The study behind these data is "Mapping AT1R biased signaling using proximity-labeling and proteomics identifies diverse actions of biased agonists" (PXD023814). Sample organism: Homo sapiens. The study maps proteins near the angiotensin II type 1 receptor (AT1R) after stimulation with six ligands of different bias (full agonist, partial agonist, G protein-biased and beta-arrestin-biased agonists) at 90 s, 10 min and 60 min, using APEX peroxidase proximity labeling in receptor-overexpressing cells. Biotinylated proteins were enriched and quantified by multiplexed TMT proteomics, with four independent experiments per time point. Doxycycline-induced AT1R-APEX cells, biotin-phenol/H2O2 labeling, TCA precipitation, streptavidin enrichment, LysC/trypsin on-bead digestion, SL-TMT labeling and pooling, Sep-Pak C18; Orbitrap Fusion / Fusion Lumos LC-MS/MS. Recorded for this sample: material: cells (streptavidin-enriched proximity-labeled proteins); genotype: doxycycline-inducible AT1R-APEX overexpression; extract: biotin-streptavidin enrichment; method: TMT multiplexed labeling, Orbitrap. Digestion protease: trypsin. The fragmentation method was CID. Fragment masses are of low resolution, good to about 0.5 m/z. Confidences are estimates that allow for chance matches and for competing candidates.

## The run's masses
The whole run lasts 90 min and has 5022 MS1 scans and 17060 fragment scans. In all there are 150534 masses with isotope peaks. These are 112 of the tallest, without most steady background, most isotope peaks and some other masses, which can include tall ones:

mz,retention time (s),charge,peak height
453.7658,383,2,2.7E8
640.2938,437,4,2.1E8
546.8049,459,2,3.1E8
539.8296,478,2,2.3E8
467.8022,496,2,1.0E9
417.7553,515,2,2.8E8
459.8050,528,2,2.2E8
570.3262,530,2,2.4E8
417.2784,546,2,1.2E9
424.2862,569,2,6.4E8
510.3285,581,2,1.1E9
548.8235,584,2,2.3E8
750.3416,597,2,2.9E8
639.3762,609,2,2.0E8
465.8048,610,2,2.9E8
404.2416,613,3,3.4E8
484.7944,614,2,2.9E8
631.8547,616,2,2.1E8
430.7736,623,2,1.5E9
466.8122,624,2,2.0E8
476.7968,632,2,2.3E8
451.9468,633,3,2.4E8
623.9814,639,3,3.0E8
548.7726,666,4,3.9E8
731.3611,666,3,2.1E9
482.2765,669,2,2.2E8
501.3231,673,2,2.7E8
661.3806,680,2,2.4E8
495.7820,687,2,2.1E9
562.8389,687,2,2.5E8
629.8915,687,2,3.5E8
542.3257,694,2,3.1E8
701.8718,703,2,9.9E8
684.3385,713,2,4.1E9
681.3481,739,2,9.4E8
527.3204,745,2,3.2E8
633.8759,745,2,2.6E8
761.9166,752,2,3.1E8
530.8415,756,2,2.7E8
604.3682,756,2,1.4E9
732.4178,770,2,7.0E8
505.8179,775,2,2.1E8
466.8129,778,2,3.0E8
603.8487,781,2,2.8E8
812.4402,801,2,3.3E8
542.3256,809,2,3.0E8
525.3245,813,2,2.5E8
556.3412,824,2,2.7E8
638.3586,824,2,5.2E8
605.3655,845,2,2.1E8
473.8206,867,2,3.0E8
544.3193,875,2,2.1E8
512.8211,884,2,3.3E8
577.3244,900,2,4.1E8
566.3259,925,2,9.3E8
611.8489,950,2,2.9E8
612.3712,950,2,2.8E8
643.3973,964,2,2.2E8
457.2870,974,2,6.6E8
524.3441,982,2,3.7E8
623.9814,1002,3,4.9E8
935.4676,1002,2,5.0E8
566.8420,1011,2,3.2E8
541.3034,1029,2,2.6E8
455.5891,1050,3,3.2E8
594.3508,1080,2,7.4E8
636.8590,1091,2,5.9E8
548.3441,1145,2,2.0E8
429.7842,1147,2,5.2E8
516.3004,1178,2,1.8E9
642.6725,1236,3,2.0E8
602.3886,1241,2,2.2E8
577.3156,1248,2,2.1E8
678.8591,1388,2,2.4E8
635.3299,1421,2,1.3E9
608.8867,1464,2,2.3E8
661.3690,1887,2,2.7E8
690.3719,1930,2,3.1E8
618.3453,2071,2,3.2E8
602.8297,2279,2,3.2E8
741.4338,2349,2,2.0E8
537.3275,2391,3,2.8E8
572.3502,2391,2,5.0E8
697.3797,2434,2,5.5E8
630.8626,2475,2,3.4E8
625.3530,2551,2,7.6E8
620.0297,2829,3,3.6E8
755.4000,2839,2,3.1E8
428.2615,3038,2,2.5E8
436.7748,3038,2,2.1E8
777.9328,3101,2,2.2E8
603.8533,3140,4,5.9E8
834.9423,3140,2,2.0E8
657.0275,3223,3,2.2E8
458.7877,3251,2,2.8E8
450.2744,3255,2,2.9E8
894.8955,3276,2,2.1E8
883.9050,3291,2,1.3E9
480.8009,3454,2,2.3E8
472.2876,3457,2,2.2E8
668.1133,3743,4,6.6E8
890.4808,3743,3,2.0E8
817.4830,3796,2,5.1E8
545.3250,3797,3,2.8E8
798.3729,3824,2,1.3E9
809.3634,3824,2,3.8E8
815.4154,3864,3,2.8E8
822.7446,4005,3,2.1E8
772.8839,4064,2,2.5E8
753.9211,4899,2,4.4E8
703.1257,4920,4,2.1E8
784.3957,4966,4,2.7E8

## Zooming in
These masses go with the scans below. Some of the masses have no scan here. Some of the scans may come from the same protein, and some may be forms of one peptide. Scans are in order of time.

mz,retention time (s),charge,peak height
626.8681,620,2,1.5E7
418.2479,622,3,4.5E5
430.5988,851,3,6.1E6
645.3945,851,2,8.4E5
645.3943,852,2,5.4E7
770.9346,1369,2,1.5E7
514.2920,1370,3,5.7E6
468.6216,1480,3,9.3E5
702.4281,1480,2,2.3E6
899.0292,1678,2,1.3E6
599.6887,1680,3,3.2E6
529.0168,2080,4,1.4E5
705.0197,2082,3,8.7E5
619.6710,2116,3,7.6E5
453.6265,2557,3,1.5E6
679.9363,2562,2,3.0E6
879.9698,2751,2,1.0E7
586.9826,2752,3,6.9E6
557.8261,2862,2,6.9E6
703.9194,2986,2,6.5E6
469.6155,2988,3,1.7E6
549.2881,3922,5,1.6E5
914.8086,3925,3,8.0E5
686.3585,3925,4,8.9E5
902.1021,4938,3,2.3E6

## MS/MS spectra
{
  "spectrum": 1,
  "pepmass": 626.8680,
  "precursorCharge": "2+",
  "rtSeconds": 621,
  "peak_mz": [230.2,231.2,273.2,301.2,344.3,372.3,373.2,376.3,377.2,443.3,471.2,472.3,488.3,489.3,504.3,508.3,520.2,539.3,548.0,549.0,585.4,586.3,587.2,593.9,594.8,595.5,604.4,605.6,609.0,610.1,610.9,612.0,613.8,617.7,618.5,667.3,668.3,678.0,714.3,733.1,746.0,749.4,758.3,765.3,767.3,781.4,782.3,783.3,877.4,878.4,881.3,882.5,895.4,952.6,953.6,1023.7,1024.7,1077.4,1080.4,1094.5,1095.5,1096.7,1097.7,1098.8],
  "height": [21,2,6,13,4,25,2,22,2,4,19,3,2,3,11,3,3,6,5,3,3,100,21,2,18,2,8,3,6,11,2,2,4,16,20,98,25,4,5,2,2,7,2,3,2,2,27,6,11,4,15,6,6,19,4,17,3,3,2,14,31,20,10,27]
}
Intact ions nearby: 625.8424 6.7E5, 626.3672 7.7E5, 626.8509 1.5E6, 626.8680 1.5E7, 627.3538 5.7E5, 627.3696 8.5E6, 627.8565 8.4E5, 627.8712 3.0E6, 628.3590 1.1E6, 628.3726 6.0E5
Ions assigned:
y1	376.3
y2	504.3
y3	667.3
y4	782.3
y5	881.3
y6	952.6
b1	301.2
b2	372.3
b3	471.2
b4	586.3
b5	749.4
b6	877.4
y4-NH3	765.3
a1	273.2
a2	344.3
a3	443.3
precursor-H2O^2	617.7
b2 isotope	373.2
y1 isotope	377.2
b3 isotope	472.3
b4 isotope	587.2
y3 isotope	668.3
y4 isotope	783.3
b6 isotope	878.4
y5 isotope	882.5
y6 isotope	953.6
Sequences that fit:
  (+229.16)-AAVDYQK(+229.16) (0.99)
Source protein: S-adenosylmethionine synthase isoform type-2 (MAT2A, P31153)

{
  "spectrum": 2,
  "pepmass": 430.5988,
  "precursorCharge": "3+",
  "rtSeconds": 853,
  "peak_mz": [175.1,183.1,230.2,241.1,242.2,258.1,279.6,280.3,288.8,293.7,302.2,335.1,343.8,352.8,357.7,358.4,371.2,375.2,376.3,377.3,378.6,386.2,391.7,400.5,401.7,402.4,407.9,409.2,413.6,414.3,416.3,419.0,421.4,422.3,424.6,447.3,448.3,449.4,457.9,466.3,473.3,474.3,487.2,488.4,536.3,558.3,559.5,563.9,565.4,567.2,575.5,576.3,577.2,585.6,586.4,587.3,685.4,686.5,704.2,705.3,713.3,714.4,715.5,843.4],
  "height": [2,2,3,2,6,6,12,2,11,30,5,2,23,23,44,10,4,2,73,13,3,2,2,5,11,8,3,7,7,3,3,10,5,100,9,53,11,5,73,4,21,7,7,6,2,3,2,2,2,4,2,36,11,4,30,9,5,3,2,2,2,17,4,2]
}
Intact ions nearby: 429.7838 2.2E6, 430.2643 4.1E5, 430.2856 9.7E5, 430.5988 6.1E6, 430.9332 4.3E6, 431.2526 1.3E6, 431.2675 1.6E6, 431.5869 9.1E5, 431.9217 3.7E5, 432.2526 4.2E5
Ions assigned:
y1	376.3
y2	447.3
y3	576.3
y3^2	288.8
y4^2	352.8
y5^2	409.2
b3	473.3
b4	586.4
b4^2	293.7
b5	714.4
b5^2	357.7
b6	843.4
b6^2	422.3
b7^2	457.9
y4-H2O^2	343.8
precursor-H2O^3	424.6
y1 isotope	377.3
y2 isotope	448.3
b3 isotope	474.3
y3 isotope	577.2
b4 isotope	587.3
b5 isotope	715.5
Sequences that fit:
  (+229.16)-GSVLQEAK(+229.16) (0.99)
Source protein: Isoform 1 of Scavenger receptor class B member 1 (SCARB1, Q8WTV0-2) (or a close relative)

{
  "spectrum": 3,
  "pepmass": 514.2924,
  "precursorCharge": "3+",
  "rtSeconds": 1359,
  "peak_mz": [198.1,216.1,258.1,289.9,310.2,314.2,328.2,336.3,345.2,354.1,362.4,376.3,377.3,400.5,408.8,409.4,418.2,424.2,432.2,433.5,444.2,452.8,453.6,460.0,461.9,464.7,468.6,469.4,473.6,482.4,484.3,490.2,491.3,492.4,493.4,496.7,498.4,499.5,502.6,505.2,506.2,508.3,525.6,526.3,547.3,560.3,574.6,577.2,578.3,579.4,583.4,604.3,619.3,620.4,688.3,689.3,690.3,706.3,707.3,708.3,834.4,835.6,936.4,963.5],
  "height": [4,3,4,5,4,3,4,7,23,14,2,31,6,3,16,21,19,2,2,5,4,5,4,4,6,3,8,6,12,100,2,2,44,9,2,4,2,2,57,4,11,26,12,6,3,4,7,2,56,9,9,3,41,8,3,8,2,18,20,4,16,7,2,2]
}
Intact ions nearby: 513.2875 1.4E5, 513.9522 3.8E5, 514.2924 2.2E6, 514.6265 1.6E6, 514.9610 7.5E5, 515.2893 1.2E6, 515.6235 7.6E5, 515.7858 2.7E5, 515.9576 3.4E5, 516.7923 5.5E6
Ions assigned:
y1	376.3
y2	491.3
y3	578.3
y4	707.3
y4^2	354.1
y6^2	461.9
b2	506.2
b3	619.3
b4	706.3
b5	834.4
b6	963.5
b6^2	482.4
b7^2	525.6
b8^2	583.4
y3-H2O	560.3
b5-H2O^2	408.8
y5^2 or b5^2	418.2
precursor-H2O^3	508.3
y1 isotope	377.3
y2 isotope	492.4
y3 isotope	579.4
b3 isotope	620.4
y4 isotope	708.3
b5 isotope	835.6
Sequences that fit:
  (+229.16)-LYISQESDK(+229.16) (0.99)
Source protein: Phosphatidylinositol 4-kinase alpha (PI4KA, P42356)

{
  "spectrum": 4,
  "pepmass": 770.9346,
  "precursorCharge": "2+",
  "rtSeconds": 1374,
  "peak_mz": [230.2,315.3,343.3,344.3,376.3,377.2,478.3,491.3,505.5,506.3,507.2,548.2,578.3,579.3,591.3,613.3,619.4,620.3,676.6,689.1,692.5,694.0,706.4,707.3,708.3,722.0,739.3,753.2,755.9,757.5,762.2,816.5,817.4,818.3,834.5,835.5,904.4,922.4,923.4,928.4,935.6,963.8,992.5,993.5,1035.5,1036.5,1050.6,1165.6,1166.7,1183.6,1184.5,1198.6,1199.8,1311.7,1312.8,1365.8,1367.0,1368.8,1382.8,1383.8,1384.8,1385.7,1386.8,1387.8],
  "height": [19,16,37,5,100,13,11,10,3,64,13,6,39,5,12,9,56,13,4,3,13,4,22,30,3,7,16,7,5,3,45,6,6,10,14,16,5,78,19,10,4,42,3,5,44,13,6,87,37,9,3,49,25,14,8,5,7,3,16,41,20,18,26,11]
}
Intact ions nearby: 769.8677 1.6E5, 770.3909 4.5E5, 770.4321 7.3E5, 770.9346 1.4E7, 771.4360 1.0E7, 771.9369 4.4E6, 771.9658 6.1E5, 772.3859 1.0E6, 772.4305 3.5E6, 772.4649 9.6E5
Same neutral mass as scan 3, in a different charge state and at about the same time. Shared peaks include scan 3's b2, b3, b4, b5, y1, y2, y3 and y4.
Ions assigned:
y1	376.3
y2	491.3
y3	578.3
y4	707.3
y5	835.5
y6	922.4
y7	1035.5
y8	1198.6
b1	343.3
b2	506.3
b3	619.4
b4	706.4
b5	834.5
b7	1050.6
b8	1165.6
y5-NH3	818.3
y6-H2O	904.4
b5-H2O	816.5
a1	315.3
a2	478.3
a3	591.3
a6	935.6
precursor-H2O^2	762.2
y1 isotope	377.2
b2 isotope	507.2
y3 isotope	579.3
b3 isotope	620.3
y4 isotope	708.3
y6 isotope	923.4
y7 isotope	1036.5
b8 isotope	1166.7
y8 isotope	1199.8
Sequences that fit:
  (+229.16)-LYISQESDK(+229.16) (0.99)
Source protein: Phosphatidylinositol 4-kinase alpha (PI4KA, P42356)

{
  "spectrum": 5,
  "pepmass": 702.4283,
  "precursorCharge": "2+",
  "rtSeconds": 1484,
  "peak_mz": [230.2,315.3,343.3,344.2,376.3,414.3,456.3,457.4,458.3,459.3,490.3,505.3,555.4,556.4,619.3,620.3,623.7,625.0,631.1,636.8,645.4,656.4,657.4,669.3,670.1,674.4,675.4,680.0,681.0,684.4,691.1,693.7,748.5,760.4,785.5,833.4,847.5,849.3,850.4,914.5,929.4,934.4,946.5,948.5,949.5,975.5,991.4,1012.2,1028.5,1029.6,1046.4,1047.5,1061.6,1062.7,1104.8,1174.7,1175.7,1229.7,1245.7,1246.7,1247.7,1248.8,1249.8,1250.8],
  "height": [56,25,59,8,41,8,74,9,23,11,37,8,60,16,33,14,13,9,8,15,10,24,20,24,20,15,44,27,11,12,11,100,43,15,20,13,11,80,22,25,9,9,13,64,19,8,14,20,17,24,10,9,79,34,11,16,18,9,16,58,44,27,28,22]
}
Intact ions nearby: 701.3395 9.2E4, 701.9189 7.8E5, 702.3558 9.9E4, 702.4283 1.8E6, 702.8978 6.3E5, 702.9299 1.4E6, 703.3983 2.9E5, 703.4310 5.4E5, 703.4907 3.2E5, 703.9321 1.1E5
Ions assigned:
y1	376.3
y2	490.3
y3	619.3
y4	748.5
y5	849.3
y6	948.5
y7	1061.6
b1	343.3
b2	456.3
b3	555.4
b4	656.4
b5	785.5
b6	914.5
b7	1028.5
a1	315.3
precursor-H2O^2	693.7
b2 isotope	457.4
b3 isotope	556.4
y3 isotope	620.3
y5 isotope	850.4
y6 isotope	949.5
y7 isotope	1062.7
Sequences that fit:
  (+229.16)-ILVTEENK(+229.16) (0.99)
Source protein: E3 ubiquitin-protein ligase HUWE1 (HUWE1, Q7Z6Z7) (or a close relative)

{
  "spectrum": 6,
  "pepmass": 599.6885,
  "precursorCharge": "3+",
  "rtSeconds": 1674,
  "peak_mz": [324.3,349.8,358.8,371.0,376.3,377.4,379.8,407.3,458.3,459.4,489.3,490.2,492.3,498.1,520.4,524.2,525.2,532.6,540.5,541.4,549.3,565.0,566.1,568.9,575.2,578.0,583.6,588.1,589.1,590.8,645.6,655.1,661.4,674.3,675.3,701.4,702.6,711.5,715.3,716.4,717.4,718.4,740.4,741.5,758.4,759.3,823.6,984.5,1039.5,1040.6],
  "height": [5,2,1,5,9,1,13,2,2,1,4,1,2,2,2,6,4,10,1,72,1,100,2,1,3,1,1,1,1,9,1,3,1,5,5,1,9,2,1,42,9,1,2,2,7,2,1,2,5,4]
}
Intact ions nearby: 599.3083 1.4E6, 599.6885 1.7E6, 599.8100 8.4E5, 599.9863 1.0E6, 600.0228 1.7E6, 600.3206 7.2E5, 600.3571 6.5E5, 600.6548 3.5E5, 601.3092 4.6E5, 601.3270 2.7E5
Ions assigned:
y1	376.3
y2	489.3
y5	758.4
y5^2	379.8
y7	984.5
y8^2	541.4
b5	716.4
b8	1039.5
b8^2	520.4
y8-H2O^2	532.6
b12-H2O^2	702.6
y1 isotope	377.4
y2 isotope	490.2
b5 isotope	717.4
y5 isotope	759.3
b8 isotope	1040.6
Sequences that fit:
  (+229.16)-SIQSAPPEPATLK(+229.16) (0.99)
Source protein: Calpastatin (CAST, P20810)

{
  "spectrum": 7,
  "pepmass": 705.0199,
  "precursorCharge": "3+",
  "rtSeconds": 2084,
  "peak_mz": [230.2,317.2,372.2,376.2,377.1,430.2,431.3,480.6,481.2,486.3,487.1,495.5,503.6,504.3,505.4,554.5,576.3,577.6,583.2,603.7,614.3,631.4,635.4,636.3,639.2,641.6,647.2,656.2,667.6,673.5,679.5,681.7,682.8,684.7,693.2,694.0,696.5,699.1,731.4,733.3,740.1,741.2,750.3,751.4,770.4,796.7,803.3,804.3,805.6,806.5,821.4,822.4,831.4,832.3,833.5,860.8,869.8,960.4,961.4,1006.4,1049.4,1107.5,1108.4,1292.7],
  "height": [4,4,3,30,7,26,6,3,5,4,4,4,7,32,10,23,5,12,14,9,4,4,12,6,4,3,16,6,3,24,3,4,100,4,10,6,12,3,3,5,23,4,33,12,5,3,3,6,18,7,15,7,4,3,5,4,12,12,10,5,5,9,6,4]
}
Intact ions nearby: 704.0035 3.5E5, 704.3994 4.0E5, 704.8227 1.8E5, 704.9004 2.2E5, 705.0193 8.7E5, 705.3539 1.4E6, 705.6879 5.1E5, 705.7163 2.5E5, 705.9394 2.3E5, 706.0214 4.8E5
Ions assigned:
y1	376.2
y2	504.3
y3	635.4
y4	750.3
y5	821.4
y7	1006.4
y7^2	503.6
y8^2	577.6
b1	317.2
b2	430.2
b4	614.3
b6	831.4
b7	960.4
b7^2	480.6
b8	1107.5
b8^2	554.5
b9^2	583.2
b10	1292.7
b10^2	647.2
b11^2	682.8
b12^2	740.1
b13^2	805.6
b14^2	869.8
y2-H2O	486.3
b11-H2O^2	673.5
y1 isotope	377.1
b2 isotope	431.3
y2 isotope	505.4
y3 isotope	636.3
y4 isotope	751.4
y5 isotope	822.4
b8 isotope	1108.4
Sequences that fit:
  (+229.16)-SLPSGC(+57.02)EFGQADMQK(+229.16) (0.99)
Source protein: E3 ubiquitin-protein ligase HUWE1 (HUWE1, Q7Z6Z7)

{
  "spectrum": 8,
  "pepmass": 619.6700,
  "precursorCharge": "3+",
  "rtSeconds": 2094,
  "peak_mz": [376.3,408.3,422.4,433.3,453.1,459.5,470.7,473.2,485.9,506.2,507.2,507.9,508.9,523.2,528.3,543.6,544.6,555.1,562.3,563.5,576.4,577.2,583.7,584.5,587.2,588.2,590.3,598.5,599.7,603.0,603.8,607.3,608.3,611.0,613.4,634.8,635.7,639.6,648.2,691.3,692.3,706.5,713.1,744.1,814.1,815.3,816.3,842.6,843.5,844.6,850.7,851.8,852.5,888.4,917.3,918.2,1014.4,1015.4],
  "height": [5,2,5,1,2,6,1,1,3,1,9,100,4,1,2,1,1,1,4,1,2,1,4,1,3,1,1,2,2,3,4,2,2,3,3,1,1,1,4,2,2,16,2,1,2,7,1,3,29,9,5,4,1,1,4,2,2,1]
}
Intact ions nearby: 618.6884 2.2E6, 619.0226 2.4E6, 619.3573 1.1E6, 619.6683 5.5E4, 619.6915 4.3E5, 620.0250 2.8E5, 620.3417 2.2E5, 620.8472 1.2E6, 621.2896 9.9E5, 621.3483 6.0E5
Ions assigned:
y1	376.3
y2	562.3
y3	691.3
y5^2	459.5
y6^2	507.9
y7^2	576.4
b4	706.5
b5	843.5
b5^2	422.4
y2 isotope	563.5
b5 isotope	844.6
Sequences that fit:
  (+229.16)-YELAHPPEEWK(+229.16) (0.99)
Source protein: Focal adhesion kinase 1 (PTK2, Q05397)

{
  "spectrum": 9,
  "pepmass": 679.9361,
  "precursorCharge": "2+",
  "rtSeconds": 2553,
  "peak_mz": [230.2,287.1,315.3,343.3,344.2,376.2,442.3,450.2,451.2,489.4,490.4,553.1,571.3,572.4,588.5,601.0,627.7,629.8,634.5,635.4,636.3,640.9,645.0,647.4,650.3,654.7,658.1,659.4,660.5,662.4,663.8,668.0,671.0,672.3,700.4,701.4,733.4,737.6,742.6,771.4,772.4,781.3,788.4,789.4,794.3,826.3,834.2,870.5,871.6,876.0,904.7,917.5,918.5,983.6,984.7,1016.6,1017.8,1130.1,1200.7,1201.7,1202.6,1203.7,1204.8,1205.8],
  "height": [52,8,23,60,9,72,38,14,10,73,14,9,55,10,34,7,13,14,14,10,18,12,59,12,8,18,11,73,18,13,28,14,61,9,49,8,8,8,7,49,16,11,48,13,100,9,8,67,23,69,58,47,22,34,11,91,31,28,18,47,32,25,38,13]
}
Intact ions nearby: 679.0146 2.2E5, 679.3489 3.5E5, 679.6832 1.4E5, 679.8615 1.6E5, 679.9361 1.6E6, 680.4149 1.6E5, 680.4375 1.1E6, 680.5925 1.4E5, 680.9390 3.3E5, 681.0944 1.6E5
Ions assigned:
y1	376.2
y2	489.4
y3	588.5
y4	659.4
y5	788.4
y6	917.5
y7	1016.6
b1	343.3
b2	442.3
b3	571.3
b4	700.4
b5	771.4
b6	870.5
b7	983.6
a1	315.3
precursor-H2O^2	671.0
y2 isotope	490.4
b3 isotope	572.4
y4 isotope	660.5
b4 isotope	701.4
b5 isotope	772.4
y5 isotope	789.4
b6 isotope	871.6
y6 isotope	918.5
b7 isotope	984.7
y7 isotope	1017.8
Sequences that fit:
  (+229.16)-IVEEAVLK(+229.16) (0.98)
Source protein: Phosphatidylinositol 4-kinase alpha (PI4KA, P42356) (or a close relative)

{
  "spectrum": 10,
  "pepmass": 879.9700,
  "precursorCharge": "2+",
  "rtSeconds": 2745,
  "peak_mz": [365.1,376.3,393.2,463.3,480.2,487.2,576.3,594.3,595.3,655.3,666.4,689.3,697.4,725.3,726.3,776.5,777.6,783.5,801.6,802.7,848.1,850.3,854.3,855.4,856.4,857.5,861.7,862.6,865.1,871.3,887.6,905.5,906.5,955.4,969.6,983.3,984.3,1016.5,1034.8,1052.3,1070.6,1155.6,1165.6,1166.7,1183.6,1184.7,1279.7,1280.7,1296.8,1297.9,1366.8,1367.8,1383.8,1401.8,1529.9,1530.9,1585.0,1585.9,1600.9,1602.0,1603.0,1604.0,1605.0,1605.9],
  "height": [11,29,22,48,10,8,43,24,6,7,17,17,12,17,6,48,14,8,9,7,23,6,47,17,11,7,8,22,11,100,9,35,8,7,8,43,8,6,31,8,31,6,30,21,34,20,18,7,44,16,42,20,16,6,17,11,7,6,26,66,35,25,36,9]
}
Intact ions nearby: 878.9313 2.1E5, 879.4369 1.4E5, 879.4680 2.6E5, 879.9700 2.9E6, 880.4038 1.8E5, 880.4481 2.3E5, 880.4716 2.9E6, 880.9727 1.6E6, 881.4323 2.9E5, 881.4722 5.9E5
Ions assigned:
y1	376.3
y2	463.3
y3	576.3
y4	689.3
y5	776.5
y6	905.5
y7	1034.8
y8	1165.6
y9	1279.7
y10	1366.8
b1	393.2
b2	480.2
b3	594.3
b4	725.3
b5	854.3
b6	983.3
b7	1070.6
b8	1183.6
b9	1296.8
b10	1383.8
y6-H2O	887.6
y7-H2O	1016.5
b7-H2O	1052.3
a1	365.1
a4	697.4
a6	955.4
a8	1155.6
precursor-H2O^2	871.3
b3 isotope	595.3
b4 isotope	726.3
y5 isotope	777.6
b5 isotope	855.4
y6 isotope	906.5
b6 isotope	984.3
y8 isotope	1166.7
b8 isotope	1184.7
y9 isotope	1280.7
b9 isotope	1297.9
y10 isotope	1367.8
Sequences that fit:
  (+229.16)-YSNMEESLLSK(+229.16) (0.99)
Source protein: Phosphatidylinositol 4-kinase alpha (PI4KA, P42356)

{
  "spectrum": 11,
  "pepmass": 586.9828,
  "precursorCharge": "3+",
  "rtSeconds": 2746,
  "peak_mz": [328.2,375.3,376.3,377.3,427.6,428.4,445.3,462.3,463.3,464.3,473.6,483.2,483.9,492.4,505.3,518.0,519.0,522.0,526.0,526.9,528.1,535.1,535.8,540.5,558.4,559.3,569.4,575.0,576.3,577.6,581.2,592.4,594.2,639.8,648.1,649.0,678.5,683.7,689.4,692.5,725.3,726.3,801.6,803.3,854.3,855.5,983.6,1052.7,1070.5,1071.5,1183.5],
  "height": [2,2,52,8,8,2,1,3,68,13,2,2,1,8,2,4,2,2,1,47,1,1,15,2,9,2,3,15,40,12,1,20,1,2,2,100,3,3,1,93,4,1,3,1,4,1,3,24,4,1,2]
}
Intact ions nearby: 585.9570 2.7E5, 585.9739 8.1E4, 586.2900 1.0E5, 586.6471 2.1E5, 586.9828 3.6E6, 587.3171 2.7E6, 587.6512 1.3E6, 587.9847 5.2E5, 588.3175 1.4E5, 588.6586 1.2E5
Same neutral mass as scan 10, in a different charge state and at about the same time. Recurring here: that scan's b4, b5, b6, b7, b8, y1, y2 and y3.
Ions assigned:
y1	376.3
y2	463.3
y3	576.3
y7^2	518.0
b4	725.3
b5	854.3
b5^2	427.6
b6	983.6
b6^2	492.4
b7	1070.5
b7^2	535.8
b8	1183.5
b8^2	592.4
b9^2	649.0
b10^2	692.5
y3-H2O	558.4
y8-NH3^2	575.0
b2-H2O	462.3
b7-H2O^2	526.9
y1 isotope	377.3
y2 isotope	464.3
y3-H2O isotope	559.3
b4 isotope	726.3
b7 isotope	1071.5
Sequences that fit:
  (+229.16)-YSNMEESLLSK(+229.16) (0.99)
Source protein: Phosphatidylinositol 4-kinase alpha (PI4KA, P42356)

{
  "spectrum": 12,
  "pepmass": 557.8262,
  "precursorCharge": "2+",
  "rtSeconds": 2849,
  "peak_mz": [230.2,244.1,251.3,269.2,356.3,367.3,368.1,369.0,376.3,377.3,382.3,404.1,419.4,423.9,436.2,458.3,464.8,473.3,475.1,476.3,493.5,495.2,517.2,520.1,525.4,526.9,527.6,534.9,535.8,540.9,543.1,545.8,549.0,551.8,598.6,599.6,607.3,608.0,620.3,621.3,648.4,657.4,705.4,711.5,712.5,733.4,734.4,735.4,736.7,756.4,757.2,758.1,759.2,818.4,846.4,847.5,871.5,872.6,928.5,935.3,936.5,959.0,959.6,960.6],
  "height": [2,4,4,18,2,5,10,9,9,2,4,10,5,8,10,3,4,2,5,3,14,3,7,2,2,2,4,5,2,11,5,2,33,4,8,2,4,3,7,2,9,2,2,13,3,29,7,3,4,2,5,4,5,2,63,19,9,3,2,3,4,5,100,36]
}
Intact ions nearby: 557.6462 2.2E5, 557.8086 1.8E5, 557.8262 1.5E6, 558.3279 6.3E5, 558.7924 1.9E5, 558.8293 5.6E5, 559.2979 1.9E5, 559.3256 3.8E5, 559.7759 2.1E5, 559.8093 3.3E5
Ions assigned:
y7	733.4
y8	846.4
y9	959.6
b2	269.2
b3	382.3
y2-H2O	244.1
y4-H2O	458.3
b2-H2O	251.3
b4-NH3	436.2
precursor-H2O^2	549.0
y8 isotope	847.5
y9 isotope	960.6
Sequences that fit:
  (+42.01)-ILLAGEITSR (0.85)
Source protein: S-adenosylmethionine synthase isoform type-2 (MAT2A, P31153)

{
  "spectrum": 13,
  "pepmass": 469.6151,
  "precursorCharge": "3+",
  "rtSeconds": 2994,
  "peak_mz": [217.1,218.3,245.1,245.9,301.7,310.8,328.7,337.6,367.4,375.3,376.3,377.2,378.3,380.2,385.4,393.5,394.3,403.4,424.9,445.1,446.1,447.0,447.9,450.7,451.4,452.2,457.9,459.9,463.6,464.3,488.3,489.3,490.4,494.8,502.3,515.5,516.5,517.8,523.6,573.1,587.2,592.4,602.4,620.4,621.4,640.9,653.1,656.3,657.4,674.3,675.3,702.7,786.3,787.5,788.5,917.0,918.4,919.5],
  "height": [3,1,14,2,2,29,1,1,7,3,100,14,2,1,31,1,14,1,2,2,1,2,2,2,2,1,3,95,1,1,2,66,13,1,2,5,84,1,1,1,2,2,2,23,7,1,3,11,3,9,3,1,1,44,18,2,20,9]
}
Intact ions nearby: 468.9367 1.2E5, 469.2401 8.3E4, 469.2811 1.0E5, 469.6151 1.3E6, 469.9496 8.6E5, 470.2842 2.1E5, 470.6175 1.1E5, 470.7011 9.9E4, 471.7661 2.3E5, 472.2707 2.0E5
Ions assigned:
y1	376.3
y2	489.3
y2^2	245.1
y3	620.4
y3^2	310.8
y4^2	367.4
b4	674.3
b5	787.5
b5^2	394.3
b6	918.4
b6^2	459.9
b7^2	516.5
b4-H2O	656.3
b5-H2O^2	385.4
b6-H2O^2	450.7
y1 isotope	377.2
y2 isotope	490.4
y3 isotope	621.4
b4-H2O isotope	657.4
b4 isotope	675.3
b5 isotope	788.5
b6 isotope	919.5
Sequences that fit:
  (+229.16)-EDISIMIK(+229.16) (0.99)
Source protein: Phosphatidylinositol 4-kinase alpha (PI4KA, P42356) (or a close relative)

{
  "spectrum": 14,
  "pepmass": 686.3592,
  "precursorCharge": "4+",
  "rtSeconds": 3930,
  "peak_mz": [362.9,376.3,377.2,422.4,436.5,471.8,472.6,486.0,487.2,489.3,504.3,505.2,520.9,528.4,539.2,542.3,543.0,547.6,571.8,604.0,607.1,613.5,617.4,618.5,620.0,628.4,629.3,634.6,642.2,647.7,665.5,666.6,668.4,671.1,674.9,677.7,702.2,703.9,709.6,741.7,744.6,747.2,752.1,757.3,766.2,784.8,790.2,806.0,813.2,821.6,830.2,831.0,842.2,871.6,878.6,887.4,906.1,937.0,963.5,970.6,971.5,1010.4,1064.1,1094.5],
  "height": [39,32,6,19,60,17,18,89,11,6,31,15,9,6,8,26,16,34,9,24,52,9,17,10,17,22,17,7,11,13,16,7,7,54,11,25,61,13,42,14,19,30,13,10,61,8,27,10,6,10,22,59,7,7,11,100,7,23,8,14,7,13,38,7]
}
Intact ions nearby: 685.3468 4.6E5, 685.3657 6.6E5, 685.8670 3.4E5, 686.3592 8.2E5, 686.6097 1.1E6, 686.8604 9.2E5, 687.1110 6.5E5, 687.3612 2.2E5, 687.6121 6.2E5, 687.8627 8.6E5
Ions assigned:
y1	376.3
y2	504.3
y3	617.4
y7^2	520.9
y9^2	628.4
y10^2	702.2
y11^2	766.2
y13^2	887.4
y15^2	1010.4
b4^2	362.9
b5	871.6
b5^2	436.5
b6	970.6
b6^2	486.0
b7^2	542.3
b8^2	607.1
b9^2	671.1
b10^2	744.6
y1 isotope	377.2
b6 isotope	971.5
Sequences that fit:
  (+229.16)-EIHDFVLEQFNTSQGELQK(+229.16) with a sodium ion in place of a proton (+21.982 Da); the site is not settled (0.90)
Source protein: Phosphatidylinositol 4-kinase alpha (PI4KA, P42356)

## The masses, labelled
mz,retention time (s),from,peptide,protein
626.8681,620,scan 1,(+229.16)-AAVDYQK(+229.16),MAT2A
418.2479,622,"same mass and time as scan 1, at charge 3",(+229.16)-AAVDYQK(+229.16),MAT2A
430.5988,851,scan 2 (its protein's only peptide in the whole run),(+229.16)-GSVLQEAK(+229.16),SCARB1 (or a close relative) (rests on one peptide)
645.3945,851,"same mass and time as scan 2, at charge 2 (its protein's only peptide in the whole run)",(+229.16)-GSVLQEAK(+229.16),SCARB1 (or a close relative) (rests on one peptide)
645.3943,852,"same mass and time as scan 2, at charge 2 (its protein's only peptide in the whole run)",(+229.16)-GSVLQEAK(+229.16),SCARB1 (or a close relative) (rests on one peptide)
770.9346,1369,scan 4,(+229.16)-LYISQESDK(+229.16),PI4KA
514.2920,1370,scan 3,(+229.16)-LYISQESDK(+229.16),PI4KA
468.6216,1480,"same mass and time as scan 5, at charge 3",(+229.16)-ILVTEENK(+229.16),HUWE1 (or a close relative)
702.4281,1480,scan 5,(+229.16)-ILVTEENK(+229.16),HUWE1 (or a close relative)
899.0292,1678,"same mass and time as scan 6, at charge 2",(+229.16)-SIQSAPPEPATLK(+229.16),CAST
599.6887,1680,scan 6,(+229.16)-SIQSAPPEPATLK(+229.16),CAST
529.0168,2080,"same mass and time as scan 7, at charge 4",(+229.16)-SLPSGC(+57.02)EFGQADMQK(+229.16),HUWE1
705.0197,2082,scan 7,(+229.16)-SLPSGC(+57.02)EFGQADMQK(+229.16),HUWE1
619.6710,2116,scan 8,(+229.16)-YELAHPPEEWK(+229.16),PTK2
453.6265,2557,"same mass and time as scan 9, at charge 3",(+229.16)-IVEEAVLK(+229.16),PI4KA (or a close relative)
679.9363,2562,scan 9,(+229.16)-IVEEAVLK(+229.16),PI4KA (or a close relative)
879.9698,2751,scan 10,(+229.16)-YSNMEESLLSK(+229.16),PI4KA
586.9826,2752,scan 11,(+229.16)-YSNMEESLLSK(+229.16),PI4KA
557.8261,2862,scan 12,(+42.01)-ILLAGEITSR,MAT2A
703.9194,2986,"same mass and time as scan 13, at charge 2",(+229.16)-EDISIMIK(+229.16),PI4KA (or a close relative)
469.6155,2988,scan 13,(+229.16)-EDISIMIK(+229.16),PI4KA (or a close relative)
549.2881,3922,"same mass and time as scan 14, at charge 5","(+229.16)-EIHDFVLEQFNTSQGELQK(+229.16), carrying a sodium ion in place of a proton (+21.982 Da) at an undetermined site",PI4KA
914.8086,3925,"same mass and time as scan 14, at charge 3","(+229.16)-EIHDFVLEQFNTSQGELQK(+229.16) and a sodium ion in place of a proton (+21.982 Da), position not fixed by the fragments",PI4KA
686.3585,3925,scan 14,(+229.16)-EIHDFVLEQFNTSQGELQK(+229.16) + a sodium ion in place of a proton (+21.982 Da) (site open),PI4KA
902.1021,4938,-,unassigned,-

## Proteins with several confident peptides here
- Scans 1 and 12: 2 peptides of S-adenosylmethionine synthase isoform type-2 (MAT2A, P31153). These scans cover residues 65-81 of its 395 residues.
- Scans 3, 4, 9, 10, 11, 13 and 14: 5 peptides of Phosphatidylinositol 4-kinase alpha (PI4KA, P42356). These scans cover residues 197-207, 339-346, 398-416, 599-607 and 1402-1409 of its 2102 residues. 2 of the peptides could also come from a close relative.
- Scans 5 and 7: 2 peptides of E3 ubiquitin-protein ligase HUWE1 (HUWE1, Q7Z6Z7). These scans cover residues 959-973 and 4196-4203 of its 4374 residues. 1 of the peptides could also come from a close relative.